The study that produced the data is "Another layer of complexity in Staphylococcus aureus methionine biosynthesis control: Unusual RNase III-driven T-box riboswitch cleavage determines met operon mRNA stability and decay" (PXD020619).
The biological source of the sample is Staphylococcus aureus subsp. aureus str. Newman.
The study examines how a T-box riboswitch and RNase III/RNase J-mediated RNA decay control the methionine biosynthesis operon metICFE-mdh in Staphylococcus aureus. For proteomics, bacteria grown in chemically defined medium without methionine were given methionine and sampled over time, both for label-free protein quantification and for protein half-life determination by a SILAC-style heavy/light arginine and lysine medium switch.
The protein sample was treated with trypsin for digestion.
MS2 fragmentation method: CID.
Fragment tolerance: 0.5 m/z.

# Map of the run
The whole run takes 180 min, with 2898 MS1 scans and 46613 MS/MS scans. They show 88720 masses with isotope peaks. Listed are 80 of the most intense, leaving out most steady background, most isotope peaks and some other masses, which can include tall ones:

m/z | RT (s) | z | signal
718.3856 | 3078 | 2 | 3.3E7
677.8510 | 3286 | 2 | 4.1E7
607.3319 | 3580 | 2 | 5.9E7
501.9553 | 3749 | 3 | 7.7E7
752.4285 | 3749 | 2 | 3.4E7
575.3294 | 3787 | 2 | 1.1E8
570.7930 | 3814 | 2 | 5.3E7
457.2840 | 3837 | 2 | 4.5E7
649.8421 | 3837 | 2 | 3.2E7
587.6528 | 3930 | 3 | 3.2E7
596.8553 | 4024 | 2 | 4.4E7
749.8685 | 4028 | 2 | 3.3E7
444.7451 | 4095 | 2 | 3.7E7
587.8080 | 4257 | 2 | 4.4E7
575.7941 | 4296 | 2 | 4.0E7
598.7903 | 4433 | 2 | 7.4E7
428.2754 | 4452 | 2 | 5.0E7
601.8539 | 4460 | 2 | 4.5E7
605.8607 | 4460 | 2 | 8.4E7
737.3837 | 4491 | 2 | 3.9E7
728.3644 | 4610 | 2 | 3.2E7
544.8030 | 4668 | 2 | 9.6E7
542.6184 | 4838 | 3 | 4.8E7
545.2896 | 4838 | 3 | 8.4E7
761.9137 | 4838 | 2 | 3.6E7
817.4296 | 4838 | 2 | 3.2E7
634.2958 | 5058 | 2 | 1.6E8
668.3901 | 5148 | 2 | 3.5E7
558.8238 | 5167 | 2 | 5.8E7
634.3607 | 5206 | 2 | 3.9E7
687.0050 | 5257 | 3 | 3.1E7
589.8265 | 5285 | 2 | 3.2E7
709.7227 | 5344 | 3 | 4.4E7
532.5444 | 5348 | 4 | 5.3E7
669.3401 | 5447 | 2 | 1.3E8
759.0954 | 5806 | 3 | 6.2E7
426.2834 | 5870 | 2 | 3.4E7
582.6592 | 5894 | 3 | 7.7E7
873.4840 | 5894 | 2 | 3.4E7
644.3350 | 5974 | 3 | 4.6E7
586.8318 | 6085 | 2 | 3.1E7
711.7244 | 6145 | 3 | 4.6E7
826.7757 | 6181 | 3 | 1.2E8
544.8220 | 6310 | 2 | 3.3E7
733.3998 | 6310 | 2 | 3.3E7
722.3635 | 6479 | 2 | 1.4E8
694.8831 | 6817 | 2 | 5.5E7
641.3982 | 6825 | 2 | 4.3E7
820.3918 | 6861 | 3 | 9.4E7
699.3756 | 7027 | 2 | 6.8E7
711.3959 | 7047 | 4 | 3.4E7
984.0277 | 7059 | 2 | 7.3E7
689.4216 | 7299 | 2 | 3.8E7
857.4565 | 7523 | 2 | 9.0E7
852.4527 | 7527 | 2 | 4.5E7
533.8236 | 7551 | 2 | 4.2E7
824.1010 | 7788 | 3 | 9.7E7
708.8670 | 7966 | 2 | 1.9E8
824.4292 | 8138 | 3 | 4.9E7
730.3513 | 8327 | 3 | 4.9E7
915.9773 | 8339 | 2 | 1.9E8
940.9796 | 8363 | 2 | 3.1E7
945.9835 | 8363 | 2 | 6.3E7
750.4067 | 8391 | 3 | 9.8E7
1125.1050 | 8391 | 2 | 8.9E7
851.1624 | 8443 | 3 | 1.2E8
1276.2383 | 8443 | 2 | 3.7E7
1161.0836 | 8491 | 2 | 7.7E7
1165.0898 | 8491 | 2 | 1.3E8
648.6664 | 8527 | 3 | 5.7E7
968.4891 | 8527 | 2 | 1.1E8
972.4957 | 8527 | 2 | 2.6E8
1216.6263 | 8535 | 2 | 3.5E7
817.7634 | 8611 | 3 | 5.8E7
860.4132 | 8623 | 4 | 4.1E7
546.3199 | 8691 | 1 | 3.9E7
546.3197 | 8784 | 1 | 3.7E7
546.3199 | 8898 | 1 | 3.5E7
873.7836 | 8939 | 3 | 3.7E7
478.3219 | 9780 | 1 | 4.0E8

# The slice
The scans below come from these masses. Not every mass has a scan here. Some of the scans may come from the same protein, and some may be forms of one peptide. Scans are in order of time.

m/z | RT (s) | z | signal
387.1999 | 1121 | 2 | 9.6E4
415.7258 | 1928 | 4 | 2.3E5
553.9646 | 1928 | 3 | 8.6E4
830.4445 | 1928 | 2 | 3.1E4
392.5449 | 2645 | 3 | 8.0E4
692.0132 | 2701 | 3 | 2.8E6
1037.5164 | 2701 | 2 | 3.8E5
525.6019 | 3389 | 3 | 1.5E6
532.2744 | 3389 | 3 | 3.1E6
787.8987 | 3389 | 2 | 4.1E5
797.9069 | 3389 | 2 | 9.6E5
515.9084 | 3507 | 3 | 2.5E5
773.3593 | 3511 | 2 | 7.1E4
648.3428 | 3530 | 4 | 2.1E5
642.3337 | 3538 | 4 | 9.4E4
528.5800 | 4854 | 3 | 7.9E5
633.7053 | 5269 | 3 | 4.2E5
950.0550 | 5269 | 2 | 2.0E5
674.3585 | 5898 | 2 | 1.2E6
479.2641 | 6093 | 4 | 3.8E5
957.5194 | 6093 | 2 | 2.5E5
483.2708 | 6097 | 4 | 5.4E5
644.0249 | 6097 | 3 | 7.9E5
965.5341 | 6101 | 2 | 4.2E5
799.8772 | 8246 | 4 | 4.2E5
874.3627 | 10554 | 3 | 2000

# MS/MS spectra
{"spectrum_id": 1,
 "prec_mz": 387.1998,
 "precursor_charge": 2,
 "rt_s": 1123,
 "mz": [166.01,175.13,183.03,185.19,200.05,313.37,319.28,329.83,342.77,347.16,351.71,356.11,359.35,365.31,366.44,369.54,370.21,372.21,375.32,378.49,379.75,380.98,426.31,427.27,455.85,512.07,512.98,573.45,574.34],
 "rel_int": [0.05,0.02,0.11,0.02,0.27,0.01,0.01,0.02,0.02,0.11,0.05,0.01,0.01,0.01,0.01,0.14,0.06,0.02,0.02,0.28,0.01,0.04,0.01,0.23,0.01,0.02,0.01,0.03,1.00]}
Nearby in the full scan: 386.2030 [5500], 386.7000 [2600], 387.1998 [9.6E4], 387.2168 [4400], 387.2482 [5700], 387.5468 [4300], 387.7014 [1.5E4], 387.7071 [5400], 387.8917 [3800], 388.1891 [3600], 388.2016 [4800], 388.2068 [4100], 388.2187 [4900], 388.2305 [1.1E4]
Ion assignments:
m/z 183.03: b2-NH3
m/z 185.19: y1
m/z 200.05: b2
m/z 347.16: b3
m/z 351.71: y6++
m/z 370.21: y3
m/z 378.49: prec-H2O++
m/z 427.27: y4
m/z 574.34: y5
ID: AQFGGQR(+10.01)
Reliability: 0.99
Protein: DNA-directed RNA polymerase subunit beta (rpoB, A6QEJ4)

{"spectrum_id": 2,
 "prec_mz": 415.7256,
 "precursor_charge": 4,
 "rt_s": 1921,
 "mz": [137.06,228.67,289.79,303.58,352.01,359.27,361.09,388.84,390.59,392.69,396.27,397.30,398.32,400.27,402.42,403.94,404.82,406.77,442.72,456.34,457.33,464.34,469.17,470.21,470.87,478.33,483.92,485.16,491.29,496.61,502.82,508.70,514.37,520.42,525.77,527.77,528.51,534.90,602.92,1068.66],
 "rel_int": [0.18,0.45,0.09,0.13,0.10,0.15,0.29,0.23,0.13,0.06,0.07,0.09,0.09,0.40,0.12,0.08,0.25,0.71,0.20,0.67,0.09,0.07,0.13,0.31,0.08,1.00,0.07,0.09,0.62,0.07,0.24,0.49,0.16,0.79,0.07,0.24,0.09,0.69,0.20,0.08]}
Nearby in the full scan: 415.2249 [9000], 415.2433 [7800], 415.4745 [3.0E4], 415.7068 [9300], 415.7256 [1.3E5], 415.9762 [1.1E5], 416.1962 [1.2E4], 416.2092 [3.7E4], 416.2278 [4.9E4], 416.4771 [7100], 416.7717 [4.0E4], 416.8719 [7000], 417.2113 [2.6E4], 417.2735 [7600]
Ion assignments:
m/z 137.06: y1-H2O
m/z 228.67: y4++
m/z 303.58: b5++
m/z 359.27: y3
m/z 361.09: b6++
m/z 388.84: y7++
m/z 402.42: b10+++
m/z 442.72: b7++
m/z 456.34: y4
m/z 457.33: y4 isotope
m/z 469.17: b4 or b8-H2O++
m/z 470.21: y8++
m/z 478.33: b8++
m/z 483.92: b12+++
m/z 491.29: y12+++
m/z 502.82: b13+++
m/z 520.42: y13+++
m/z 525.77: b9-H2O++
m/z 527.77: y9++
m/z 534.90: b9++
m/z 602.92: b10++
m/z 1068.66: b9
ID: TSNR(+10.01)HDYALK(+8.01)PFGK(+8.01)
Reliability: 0.99
Protein: Phosphopentomutase (deoB, A6QDC3)

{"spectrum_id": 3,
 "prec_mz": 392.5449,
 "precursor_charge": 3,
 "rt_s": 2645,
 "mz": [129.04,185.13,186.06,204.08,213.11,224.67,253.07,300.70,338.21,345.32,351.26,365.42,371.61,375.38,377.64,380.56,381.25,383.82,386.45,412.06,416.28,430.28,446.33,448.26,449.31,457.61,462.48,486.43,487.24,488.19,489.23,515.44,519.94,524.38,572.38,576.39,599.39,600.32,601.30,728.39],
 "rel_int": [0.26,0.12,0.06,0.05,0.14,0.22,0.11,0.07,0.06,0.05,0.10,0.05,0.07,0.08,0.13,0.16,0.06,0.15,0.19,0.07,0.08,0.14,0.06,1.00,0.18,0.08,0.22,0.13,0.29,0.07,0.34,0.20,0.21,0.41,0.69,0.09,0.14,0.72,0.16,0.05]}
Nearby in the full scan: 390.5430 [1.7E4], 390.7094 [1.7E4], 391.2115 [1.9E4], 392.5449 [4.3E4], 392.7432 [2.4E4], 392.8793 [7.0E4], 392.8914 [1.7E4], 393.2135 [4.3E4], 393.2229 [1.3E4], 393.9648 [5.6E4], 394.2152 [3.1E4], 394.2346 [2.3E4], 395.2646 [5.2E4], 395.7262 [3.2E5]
Ion assignments:
m/z 129.04: y1-H2O
m/z 204.08: y2
m/z 224.67: y4++
m/z 253.07: b2
m/z 300.70: b5++
m/z 345.32: y6++
m/z 351.26: y3
m/z 416.28: b3
m/z 430.28: y4-H2O
m/z 448.26: y4
m/z 449.31: y4 isotope
m/z 462.48: y8++
m/z 487.24: b4
m/z 488.19: b4 isotope
m/z 515.44: b9++
m/z 519.94: y9++
m/z 576.39: y5
m/z 600.32: b5
m/z 601.30: b5 isotope
m/z 728.39: b6
ID: HDYALKPFGK
Reliability: 0.99
Protein: Phosphopentomutase (deoB, A6QDC3)

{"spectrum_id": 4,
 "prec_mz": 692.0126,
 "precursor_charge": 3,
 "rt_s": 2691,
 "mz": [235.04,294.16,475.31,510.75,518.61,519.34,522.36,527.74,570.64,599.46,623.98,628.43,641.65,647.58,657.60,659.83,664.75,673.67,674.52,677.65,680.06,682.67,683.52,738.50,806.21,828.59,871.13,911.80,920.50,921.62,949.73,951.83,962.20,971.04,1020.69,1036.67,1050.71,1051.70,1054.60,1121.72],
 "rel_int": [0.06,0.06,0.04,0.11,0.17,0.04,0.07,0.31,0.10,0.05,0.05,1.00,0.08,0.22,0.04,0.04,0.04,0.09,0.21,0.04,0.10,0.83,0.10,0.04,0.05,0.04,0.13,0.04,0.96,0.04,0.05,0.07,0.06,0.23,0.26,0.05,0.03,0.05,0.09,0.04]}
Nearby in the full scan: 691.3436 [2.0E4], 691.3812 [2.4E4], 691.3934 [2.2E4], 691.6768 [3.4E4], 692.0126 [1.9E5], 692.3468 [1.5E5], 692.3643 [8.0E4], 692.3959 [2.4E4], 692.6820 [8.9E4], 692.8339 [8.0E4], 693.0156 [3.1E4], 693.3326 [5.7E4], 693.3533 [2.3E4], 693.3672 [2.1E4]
Ion assignments:
m/z 235.04: y2
m/z 475.31: b8++
m/z 510.75: b9++
m/z 527.74: y9++
m/z 599.46: y5
m/z 623.98: b11++
m/z 674.52: b12++
m/z 738.50: b13++
m/z 806.21: y14++
m/z 828.59: y7
m/z 871.13: b15++
m/z 949.73: b8
m/z 962.20: b17-H2O++
m/z 971.04: b17++
m/z 1020.69: b9
m/z 1036.67: y9-H2O
m/z 1054.60: y9
ID: K(+8.01)VDLQQNDAPETQK(+8.01)EVTD
Reliability: 0.99
Protein: DNA-directed RNA polymerase subunit beta (rpoB, A6QEJ4)

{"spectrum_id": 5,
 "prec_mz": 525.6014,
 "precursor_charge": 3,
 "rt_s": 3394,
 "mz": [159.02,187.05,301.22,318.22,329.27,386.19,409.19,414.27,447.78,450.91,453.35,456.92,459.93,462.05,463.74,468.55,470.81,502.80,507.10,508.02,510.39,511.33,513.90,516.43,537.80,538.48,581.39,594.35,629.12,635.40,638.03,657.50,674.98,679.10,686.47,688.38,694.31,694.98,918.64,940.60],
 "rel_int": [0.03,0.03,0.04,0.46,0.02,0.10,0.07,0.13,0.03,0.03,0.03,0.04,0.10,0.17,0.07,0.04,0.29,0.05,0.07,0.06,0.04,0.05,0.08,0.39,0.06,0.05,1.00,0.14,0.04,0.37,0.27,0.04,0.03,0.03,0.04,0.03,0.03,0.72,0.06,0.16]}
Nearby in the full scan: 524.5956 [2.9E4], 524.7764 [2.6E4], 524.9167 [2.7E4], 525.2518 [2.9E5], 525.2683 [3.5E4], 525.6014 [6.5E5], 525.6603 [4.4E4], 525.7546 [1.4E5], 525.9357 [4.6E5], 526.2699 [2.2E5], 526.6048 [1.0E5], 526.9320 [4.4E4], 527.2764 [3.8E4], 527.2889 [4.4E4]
Ion assignments:
m/z 187.05: b2
m/z 301.22: b3
m/z 318.22: y5++
m/z 329.27: b6++
m/z 386.19: a4
m/z 409.19: y3
m/z 414.27: b4
m/z 459.93: y8++
m/z 462.05: b9-H2O++
m/z 470.81: b9++
m/z 510.39: b10-H2O++
m/z 537.80: y9++
m/z 581.39: y10++
m/z 635.40: y5
m/z 638.03: y11++
m/z 657.50: b6
m/z 694.98: y12++
m/z 918.64: y8
m/z 940.60: b9
ID: GENISRPSVPESFR
Reliability: 0.99
Protein: DNA-directed RNA polymerase subunit beta (rpoB, A6QEJ4)

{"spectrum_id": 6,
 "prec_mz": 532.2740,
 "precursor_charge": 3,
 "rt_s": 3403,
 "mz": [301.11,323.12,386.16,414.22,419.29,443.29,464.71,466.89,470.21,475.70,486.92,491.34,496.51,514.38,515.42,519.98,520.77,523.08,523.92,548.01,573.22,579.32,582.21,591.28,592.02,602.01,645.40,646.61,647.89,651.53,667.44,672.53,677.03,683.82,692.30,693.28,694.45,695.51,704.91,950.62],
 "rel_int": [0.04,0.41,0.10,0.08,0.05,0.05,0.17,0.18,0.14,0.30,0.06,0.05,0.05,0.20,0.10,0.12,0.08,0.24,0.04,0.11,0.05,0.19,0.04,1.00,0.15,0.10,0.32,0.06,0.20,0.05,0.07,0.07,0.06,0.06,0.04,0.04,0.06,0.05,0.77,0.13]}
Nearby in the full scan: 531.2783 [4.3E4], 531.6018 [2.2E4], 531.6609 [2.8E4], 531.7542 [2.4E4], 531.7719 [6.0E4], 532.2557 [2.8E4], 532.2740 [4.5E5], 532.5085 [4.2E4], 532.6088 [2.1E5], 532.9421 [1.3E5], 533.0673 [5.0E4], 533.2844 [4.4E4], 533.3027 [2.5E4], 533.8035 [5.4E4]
Relative to scan 5, the neutral mass is about 20.02 Da heavier. Shared peaks include that scan's b3 and b4. Moved by the same mass, divided by the ion's charge: scan 5's y9++ to 548.01, y10++ to 591.28, y11++ to 647.89, y12++ to 704.91.
Ion assignments:
m/z 301.11: b3
m/z 323.12: y5++
m/z 414.22: b4
m/z 419.29: y3
m/z 466.89: b9-H2O++
m/z 475.70: b9++
m/z 548.01: y9++
m/z 591.28: y10++
m/z 645.40: y5
m/z 647.89: y11++
m/z 667.44: b6
m/z 704.91: y12++
m/z 950.62: b9
ID: GENISR(+10.01)PSVPESFR(+10.01)
Reliability: 0.99
Protein: DNA-directed RNA polymerase subunit beta (rpoB, A6QEJ4)

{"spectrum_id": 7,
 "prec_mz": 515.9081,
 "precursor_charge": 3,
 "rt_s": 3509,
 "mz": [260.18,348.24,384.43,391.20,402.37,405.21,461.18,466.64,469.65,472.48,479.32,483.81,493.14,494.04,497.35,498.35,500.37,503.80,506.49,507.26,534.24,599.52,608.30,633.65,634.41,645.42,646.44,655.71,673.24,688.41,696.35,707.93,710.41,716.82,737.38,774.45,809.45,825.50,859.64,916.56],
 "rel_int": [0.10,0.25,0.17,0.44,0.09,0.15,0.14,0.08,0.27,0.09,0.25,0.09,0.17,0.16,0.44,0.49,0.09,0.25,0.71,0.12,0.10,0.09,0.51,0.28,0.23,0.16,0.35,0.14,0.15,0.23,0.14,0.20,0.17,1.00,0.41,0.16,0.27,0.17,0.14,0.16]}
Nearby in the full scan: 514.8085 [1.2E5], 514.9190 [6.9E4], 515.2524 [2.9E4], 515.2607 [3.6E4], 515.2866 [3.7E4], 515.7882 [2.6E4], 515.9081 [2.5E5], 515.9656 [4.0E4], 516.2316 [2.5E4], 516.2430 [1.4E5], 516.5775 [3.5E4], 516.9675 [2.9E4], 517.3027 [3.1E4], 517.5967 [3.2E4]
Ion assignments:
m/z 348.24: y2
m/z 405.21: b7++
m/z 469.65: b8++
m/z 479.32: y3
m/z 534.24: b9++
m/z 608.30: y4
m/z 688.41: y10++
m/z 710.41: b6
m/z 716.82: y11++
m/z 737.38: y5
m/z 809.45: b7
ID: IGDR(+10.01)EEVEEMYR(+10.01)
Reliability: 0.99
Protein: Uncharacterized protein (NWMN_1354, A0A0H3KCS1)

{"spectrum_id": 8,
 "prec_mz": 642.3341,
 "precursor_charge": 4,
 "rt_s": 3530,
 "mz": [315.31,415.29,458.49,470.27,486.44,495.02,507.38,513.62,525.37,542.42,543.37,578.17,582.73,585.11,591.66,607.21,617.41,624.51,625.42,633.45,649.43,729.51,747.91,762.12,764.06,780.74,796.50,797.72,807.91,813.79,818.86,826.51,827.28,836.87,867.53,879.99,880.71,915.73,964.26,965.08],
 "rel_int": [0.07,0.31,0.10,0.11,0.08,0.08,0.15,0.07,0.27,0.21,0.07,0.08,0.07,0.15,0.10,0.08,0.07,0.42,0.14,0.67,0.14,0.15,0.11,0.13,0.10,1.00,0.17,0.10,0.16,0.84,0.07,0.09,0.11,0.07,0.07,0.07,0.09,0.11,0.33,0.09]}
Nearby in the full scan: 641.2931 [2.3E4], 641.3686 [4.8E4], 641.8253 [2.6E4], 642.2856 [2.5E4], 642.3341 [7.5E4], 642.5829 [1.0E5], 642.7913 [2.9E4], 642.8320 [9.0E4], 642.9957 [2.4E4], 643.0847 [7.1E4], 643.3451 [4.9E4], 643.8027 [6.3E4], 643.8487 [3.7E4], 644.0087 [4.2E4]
Ion assignments:
m/z 458.49: y7++
m/z 470.27: b14+++
m/z 525.37: y4-H2O
m/z 591.66: b12++
m/z 729.51: y6
m/z 762.12: b15++
m/z 764.06: b21+++
m/z 780.74: y21+++
m/z 807.91: y13++
m/z 813.79: y22+++
m/z 826.51: b16++
m/z 836.87: y14++
m/z 867.53: a9
m/z 879.99: y15++
m/z 915.73: y16++
m/z 964.26: y17++
ID: KVVANKPASGTQIIDEWGEHQMK
Reliability: 0.99
Protein: Phosphopentomutase (deoB, A6QDC3)

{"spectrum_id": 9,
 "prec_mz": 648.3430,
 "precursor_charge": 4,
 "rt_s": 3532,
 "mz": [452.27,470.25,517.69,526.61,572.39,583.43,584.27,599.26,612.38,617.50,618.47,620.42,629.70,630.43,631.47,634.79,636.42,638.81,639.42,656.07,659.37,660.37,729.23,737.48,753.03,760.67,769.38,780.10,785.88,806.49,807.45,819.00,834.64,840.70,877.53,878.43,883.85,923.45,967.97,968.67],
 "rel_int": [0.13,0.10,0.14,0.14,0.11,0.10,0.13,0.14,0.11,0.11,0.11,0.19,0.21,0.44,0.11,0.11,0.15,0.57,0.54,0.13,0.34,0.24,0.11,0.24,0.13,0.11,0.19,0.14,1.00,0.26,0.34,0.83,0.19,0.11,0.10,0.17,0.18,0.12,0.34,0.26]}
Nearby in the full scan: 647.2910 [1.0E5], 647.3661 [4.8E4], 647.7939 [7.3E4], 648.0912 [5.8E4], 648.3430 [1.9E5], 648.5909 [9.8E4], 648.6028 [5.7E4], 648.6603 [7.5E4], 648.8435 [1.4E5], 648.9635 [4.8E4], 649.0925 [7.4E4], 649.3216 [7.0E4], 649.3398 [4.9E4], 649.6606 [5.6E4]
Ion assignments:
m/z 599.26: b12++
m/z 656.07: b13++
m/z 785.88: y21+++
m/z 806.49: b8-H2O
m/z 819.00: y22+++
m/z 834.64: b16++
m/z 883.85: y15++
m/z 923.45: y7
m/z 967.97: y17++
ID: K(+8.01)VVANK(+8.01)PASGTQIIDEWGEHQMK(+8.01)
Reliability: 0.99
Protein: Phosphopentomutase (deoB, A6QDC3)

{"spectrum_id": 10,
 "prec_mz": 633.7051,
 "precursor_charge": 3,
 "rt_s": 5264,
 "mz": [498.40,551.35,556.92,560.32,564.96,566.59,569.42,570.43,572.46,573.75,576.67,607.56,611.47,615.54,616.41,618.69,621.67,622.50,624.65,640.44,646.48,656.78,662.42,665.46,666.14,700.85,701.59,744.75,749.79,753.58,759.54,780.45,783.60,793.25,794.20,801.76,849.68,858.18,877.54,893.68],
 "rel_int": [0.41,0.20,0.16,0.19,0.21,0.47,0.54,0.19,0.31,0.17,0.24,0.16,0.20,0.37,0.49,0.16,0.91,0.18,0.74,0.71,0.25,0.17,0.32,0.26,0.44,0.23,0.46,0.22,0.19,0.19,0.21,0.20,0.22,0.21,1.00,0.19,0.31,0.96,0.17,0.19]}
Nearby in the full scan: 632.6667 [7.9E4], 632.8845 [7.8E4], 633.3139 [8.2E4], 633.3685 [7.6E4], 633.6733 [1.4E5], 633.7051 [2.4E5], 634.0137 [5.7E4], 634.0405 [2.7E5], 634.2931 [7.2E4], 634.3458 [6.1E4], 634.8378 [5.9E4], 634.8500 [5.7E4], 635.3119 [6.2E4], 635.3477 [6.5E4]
Ion assignments:
m/z 498.40: y4
m/z 551.35: y5-H2O or y10-H2O++
m/z 560.32: y10++
m/z 569.42: y5
m/z 640.44: y6
m/z 665.46: y12++
m/z 666.14: b13++
m/z 753.58: y7
m/z 780.45: b8
m/z 794.20: y15++
m/z 801.76: b16++
m/z 858.18: y16++ or b17++
m/z 893.68: y17++
ID: LAQGEAPIK(+8.01)ETLAASLIR(+10.01)
Reliability: 0.99
Protein: Uncharacterized protein (NWMN_1354, A0A0H3KCS1)

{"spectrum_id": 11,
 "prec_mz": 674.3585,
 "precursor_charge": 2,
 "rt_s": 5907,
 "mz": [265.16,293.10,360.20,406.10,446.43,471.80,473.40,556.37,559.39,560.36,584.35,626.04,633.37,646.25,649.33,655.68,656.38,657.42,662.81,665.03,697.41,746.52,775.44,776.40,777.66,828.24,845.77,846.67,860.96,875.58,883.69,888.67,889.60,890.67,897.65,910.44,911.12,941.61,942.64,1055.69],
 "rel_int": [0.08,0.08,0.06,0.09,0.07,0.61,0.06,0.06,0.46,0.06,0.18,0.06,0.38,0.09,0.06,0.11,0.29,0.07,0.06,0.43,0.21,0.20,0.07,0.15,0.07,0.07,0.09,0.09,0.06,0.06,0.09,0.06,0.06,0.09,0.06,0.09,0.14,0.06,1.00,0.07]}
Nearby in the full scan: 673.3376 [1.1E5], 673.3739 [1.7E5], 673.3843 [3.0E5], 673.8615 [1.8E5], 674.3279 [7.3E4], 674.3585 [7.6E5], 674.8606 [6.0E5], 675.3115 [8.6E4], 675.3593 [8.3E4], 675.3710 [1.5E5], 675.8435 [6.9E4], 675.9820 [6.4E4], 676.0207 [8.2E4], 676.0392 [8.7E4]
Ion assignments:
m/z 265.16: a2
m/z 293.10: b2
m/z 406.10: b3
m/z 471.80: y8++
m/z 584.35: b5-H2O
m/z 633.37: y5
m/z 665.03: prec-H2O++
m/z 697.41: b6-H2O
m/z 746.52: y6
m/z 845.77: y7
m/z 846.67: b7
m/z 942.64: y8
m/z 1055.69: y9
ID: EYIPVIMYSPK(+8.01)
Reliability: 0.99
Protein: Phosphopentomutase (deoB, A6QDC3)

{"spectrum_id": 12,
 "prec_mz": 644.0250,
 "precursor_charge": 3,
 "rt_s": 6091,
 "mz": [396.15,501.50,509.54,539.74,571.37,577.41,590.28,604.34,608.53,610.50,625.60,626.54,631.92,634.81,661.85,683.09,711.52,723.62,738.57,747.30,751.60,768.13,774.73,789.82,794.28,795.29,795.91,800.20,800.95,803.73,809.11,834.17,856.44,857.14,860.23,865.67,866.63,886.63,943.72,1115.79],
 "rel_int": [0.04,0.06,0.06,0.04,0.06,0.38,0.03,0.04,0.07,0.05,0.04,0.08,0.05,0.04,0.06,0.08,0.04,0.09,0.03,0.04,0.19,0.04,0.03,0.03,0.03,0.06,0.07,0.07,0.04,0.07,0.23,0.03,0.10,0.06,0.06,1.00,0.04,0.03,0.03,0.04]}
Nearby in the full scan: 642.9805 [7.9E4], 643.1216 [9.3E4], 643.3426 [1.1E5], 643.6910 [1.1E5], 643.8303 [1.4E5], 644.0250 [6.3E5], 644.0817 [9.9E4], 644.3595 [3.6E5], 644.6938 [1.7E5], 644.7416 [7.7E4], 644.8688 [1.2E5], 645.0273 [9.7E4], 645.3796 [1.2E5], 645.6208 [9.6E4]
Ion assignments:
m/z 509.54: y5
m/z 577.41: y16+++
m/z 608.53: y6
m/z 626.54: y12++
m/z 683.09: y13++
m/z 711.52: b13++
m/z 723.62: y7
m/z 751.60: y14++
m/z 768.13: b14++
m/z 803.73: b15++
m/z 809.11: y15++
m/z 856.44: y16-H2O++
m/z 860.23: b16++
m/z 865.67: y16++
m/z 886.63: y8
m/z 943.72: y9
m/z 1115.79: y11
ID: TVLDHLK(+8.01)DGGYDVIAIGK(+8.01)
Reliability: 0.99
Protein: Phosphopentomutase (deoB, A6QDC3)

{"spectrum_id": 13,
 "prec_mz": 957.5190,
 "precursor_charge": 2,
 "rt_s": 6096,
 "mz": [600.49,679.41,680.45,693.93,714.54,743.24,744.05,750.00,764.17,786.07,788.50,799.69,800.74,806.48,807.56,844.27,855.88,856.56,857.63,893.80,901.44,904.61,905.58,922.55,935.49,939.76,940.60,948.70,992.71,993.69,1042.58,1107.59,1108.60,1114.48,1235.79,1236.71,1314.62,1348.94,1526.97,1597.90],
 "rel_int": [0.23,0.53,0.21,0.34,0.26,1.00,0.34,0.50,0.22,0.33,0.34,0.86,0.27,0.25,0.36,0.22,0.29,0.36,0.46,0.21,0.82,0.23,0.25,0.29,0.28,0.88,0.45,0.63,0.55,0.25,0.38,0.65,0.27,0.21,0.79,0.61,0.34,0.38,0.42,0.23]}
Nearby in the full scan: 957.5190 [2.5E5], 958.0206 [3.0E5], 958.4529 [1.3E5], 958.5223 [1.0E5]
Ion assignments:
m/z 600.49: y6
m/z 679.41: b6
m/z 680.45: b6 isotope
m/z 764.17: b14++
m/z 799.69: b15++
m/z 807.56: b7
m/z 857.63: y16++
m/z 904.61: b8-H2O
m/z 905.58: b8-NH3
m/z 922.55: b8
m/z 935.49: y9
m/z 948.70: prec-H2O++
m/z 992.71: y10
m/z 993.69: y10 isotope
m/z 1107.59: y11
m/z 1108.60: y11 isotope
m/z 1235.79: y12
m/z 1236.71: y12 isotope
m/z 1314.62: b12
m/z 1348.94: y13
m/z 1526.97: b14
m/z 1597.90: b15
ID: TVLDHLKDGGYDVIAIGK
Reliability: 0.99
Protein: Phosphopentomutase (deoB, A6QDC3)

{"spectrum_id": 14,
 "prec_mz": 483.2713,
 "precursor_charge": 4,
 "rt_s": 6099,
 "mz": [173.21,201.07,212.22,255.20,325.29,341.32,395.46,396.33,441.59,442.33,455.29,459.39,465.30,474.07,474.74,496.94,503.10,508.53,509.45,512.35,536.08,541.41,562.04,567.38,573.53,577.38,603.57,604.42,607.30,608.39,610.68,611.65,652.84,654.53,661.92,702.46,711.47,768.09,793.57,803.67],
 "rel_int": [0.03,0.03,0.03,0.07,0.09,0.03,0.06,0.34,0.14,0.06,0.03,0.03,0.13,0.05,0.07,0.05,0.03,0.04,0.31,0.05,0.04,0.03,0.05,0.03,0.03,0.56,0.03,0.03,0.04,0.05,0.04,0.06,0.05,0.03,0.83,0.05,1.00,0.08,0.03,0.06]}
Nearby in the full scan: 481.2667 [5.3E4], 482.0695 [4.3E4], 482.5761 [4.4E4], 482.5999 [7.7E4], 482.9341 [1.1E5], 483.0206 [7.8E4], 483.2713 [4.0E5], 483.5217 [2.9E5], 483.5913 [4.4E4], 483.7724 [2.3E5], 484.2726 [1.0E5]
The same neutral mass as scan 12, at another charge and at about the same time. Shared peaks include that scan's b13++, b14++, b15++, y5, y6 and y16+++.
Ion assignments:
m/z 173.21: a2
m/z 201.07: b2
m/z 212.22: y2
m/z 325.29: y3
m/z 396.33: y4
m/z 441.59: b12+++
m/z 509.45: y5
m/z 577.38: y16+++
m/z 608.39: y6
m/z 661.92: b12++
m/z 711.47: b13++
m/z 768.09: b14++
m/z 803.67: b15++
ID: TVLDHLK(+8.01)DGGYDVIAIGK(+8.01)
Reliability: 0.99
Protein: Phosphopentomutase (deoB, A6QDC3)

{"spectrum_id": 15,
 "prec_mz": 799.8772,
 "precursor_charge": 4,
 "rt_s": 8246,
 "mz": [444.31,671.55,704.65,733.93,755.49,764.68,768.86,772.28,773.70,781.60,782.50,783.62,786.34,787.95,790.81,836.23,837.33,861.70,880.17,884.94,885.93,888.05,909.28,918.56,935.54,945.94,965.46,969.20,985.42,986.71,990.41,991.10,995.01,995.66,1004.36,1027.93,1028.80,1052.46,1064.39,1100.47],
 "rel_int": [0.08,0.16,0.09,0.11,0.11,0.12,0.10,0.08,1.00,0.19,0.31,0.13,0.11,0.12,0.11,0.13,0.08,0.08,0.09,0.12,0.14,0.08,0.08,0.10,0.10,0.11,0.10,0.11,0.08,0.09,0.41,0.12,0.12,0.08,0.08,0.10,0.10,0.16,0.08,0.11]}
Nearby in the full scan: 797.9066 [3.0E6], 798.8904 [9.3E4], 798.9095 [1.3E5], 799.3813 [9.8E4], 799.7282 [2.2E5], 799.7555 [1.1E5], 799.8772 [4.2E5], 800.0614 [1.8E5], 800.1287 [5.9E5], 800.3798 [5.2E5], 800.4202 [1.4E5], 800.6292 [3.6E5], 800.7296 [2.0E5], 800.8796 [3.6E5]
Ion assignments:
m/z 444.31: y4
m/z 773.70: y7
m/z 969.20: b19++
m/z 990.41: y28+++
ID: NLGIHVASPVFDGANDDDVWSTIEEAGMAR(+10.01)
Reliability: 0.55
Alternative assignments: something else, probability 0.45
Protein: DNA-directed RNA polymerase subunit beta (rpoB, A6QEJ4), if the peptide is right

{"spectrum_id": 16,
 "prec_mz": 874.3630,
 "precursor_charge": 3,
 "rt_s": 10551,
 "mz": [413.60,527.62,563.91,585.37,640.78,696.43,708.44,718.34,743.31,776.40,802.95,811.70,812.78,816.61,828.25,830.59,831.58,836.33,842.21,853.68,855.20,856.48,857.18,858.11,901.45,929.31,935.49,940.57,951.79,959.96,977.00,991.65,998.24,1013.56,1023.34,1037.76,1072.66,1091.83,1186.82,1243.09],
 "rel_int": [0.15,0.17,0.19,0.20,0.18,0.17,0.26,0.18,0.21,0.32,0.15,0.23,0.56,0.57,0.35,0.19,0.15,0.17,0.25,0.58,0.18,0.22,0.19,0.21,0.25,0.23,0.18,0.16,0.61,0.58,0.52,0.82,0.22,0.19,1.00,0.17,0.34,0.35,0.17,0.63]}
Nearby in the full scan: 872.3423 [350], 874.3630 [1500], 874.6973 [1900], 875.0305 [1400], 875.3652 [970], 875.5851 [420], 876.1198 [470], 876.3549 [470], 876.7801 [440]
Ion assignments:
m/z 718.34: b6 or b12++
m/z 816.61: b14-H2O++
m/z 857.18: y7
m/z 940.57: b16++
m/z 998.24: b17++
ID: VMDEQDNEIEMTDVDDDDVVER(+10.01)
Reliability: 0.35
Alternative assignments: something else, probability 0.65
Protein: DNA-directed RNA polymerase subunit beta (rpoB, A6QEJ4), if the peptide is right

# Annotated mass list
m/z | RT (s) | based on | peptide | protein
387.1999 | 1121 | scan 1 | AQFGGQR(+10.01) | rpoB
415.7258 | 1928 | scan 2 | TSNR(+10.01)HDYALK(+8.01)PFGK(+8.01) | deoB
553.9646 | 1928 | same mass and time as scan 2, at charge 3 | TSNR(+10.01)HDYALK(+8.01)PFGK(+8.01) | deoB
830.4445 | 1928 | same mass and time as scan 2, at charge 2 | TSNR(+10.01)HDYALK(+8.01)PFGK(+8.01) | deoB
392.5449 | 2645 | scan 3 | HDYALKPFGK | deoB
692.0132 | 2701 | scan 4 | K(+8.01)VDLQQNDAPETQK(+8.01)EVTD | rpoB
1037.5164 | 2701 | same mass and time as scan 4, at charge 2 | K(+8.01)VDLQQNDAPETQK(+8.01)EVTD | rpoB
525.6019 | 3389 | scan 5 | GENISRPSVPESFR | rpoB
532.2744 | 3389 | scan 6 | GENISR(+10.01)PSVPESFR(+10.01) | rpoB
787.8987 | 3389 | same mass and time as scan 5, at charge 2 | GENISRPSVPESFR | rpoB
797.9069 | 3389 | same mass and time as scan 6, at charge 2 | GENISR(+10.01)PSVPESFR(+10.01) | rpoB
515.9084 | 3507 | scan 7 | IGDR(+10.01)EEVEEMYR(+10.01) | Uncharacterized protein (A0A0H3KCS1)
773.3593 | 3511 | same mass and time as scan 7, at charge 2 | IGDR(+10.01)EEVEEMYR(+10.01) | Uncharacterized protein (A0A0H3KCS1)
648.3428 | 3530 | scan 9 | K(+8.01)VVANK(+8.01)PASGTQIIDEWGEHQMK(+8.01) | deoB
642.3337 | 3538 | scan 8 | KVVANKPASGTQIIDEWGEHQMK | deoB
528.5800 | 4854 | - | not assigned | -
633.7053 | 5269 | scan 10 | LAQGEAPIK(+8.01)ETLAASLIR(+10.01) | Uncharacterized protein (A0A0H3KCS1)
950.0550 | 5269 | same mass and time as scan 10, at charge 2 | LAQGEAPIK(+8.01)ETLAASLIR(+10.01) | Uncharacterized protein (A0A0H3KCS1)
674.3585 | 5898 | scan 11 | EYIPVIMYSPK(+8.01) | deoB
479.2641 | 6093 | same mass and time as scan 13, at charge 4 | TVLDHLKDGGYDVIAIGK | deoB
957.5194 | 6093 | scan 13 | TVLDHLKDGGYDVIAIGK | deoB
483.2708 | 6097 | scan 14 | TVLDHLK(+8.01)DGGYDVIAIGK(+8.01) | deoB
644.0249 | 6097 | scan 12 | TVLDHLK(+8.01)DGGYDVIAIGK(+8.01) | deoB
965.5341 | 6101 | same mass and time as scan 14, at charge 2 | TVLDHLK(+8.01)DGGYDVIAIGK(+8.01) | deoB
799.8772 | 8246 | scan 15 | NLGIHVASPVFDGANDDDVWSTIEEAGMAR(+10.01) (uncertain) | rpoB, if the peptide is right
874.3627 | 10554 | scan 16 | VMDEQDNEIEMTDVDDDDVVER(+10.01) (only a guess) | rpoB, if the peptide is right

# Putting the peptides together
- Scans 1, 4, 5 and 6: 3 peptides of DNA-directed RNA polymerase subunit beta (rpoB, A6QEJ4). These scans cover residues 1068-1074, 1116-1129 and 1166-1183 of its 1183 residues. Scans 15 and 16 may belong here too.
- Scans 2, 3, 8, 9, 11, 12, 13 and 14: 5 peptides of Phosphopentomutase (deoB, A6QDC3). These scans cover residues 123-145, 209-240 and 342-352 of its 392 residues.
- Scans 7 and 10: 2 peptides of Uncharacterized protein (NWMN_1354, A0A0H3KCS1). These scans cover residues 165-182 and 309-320 of its 381 residues.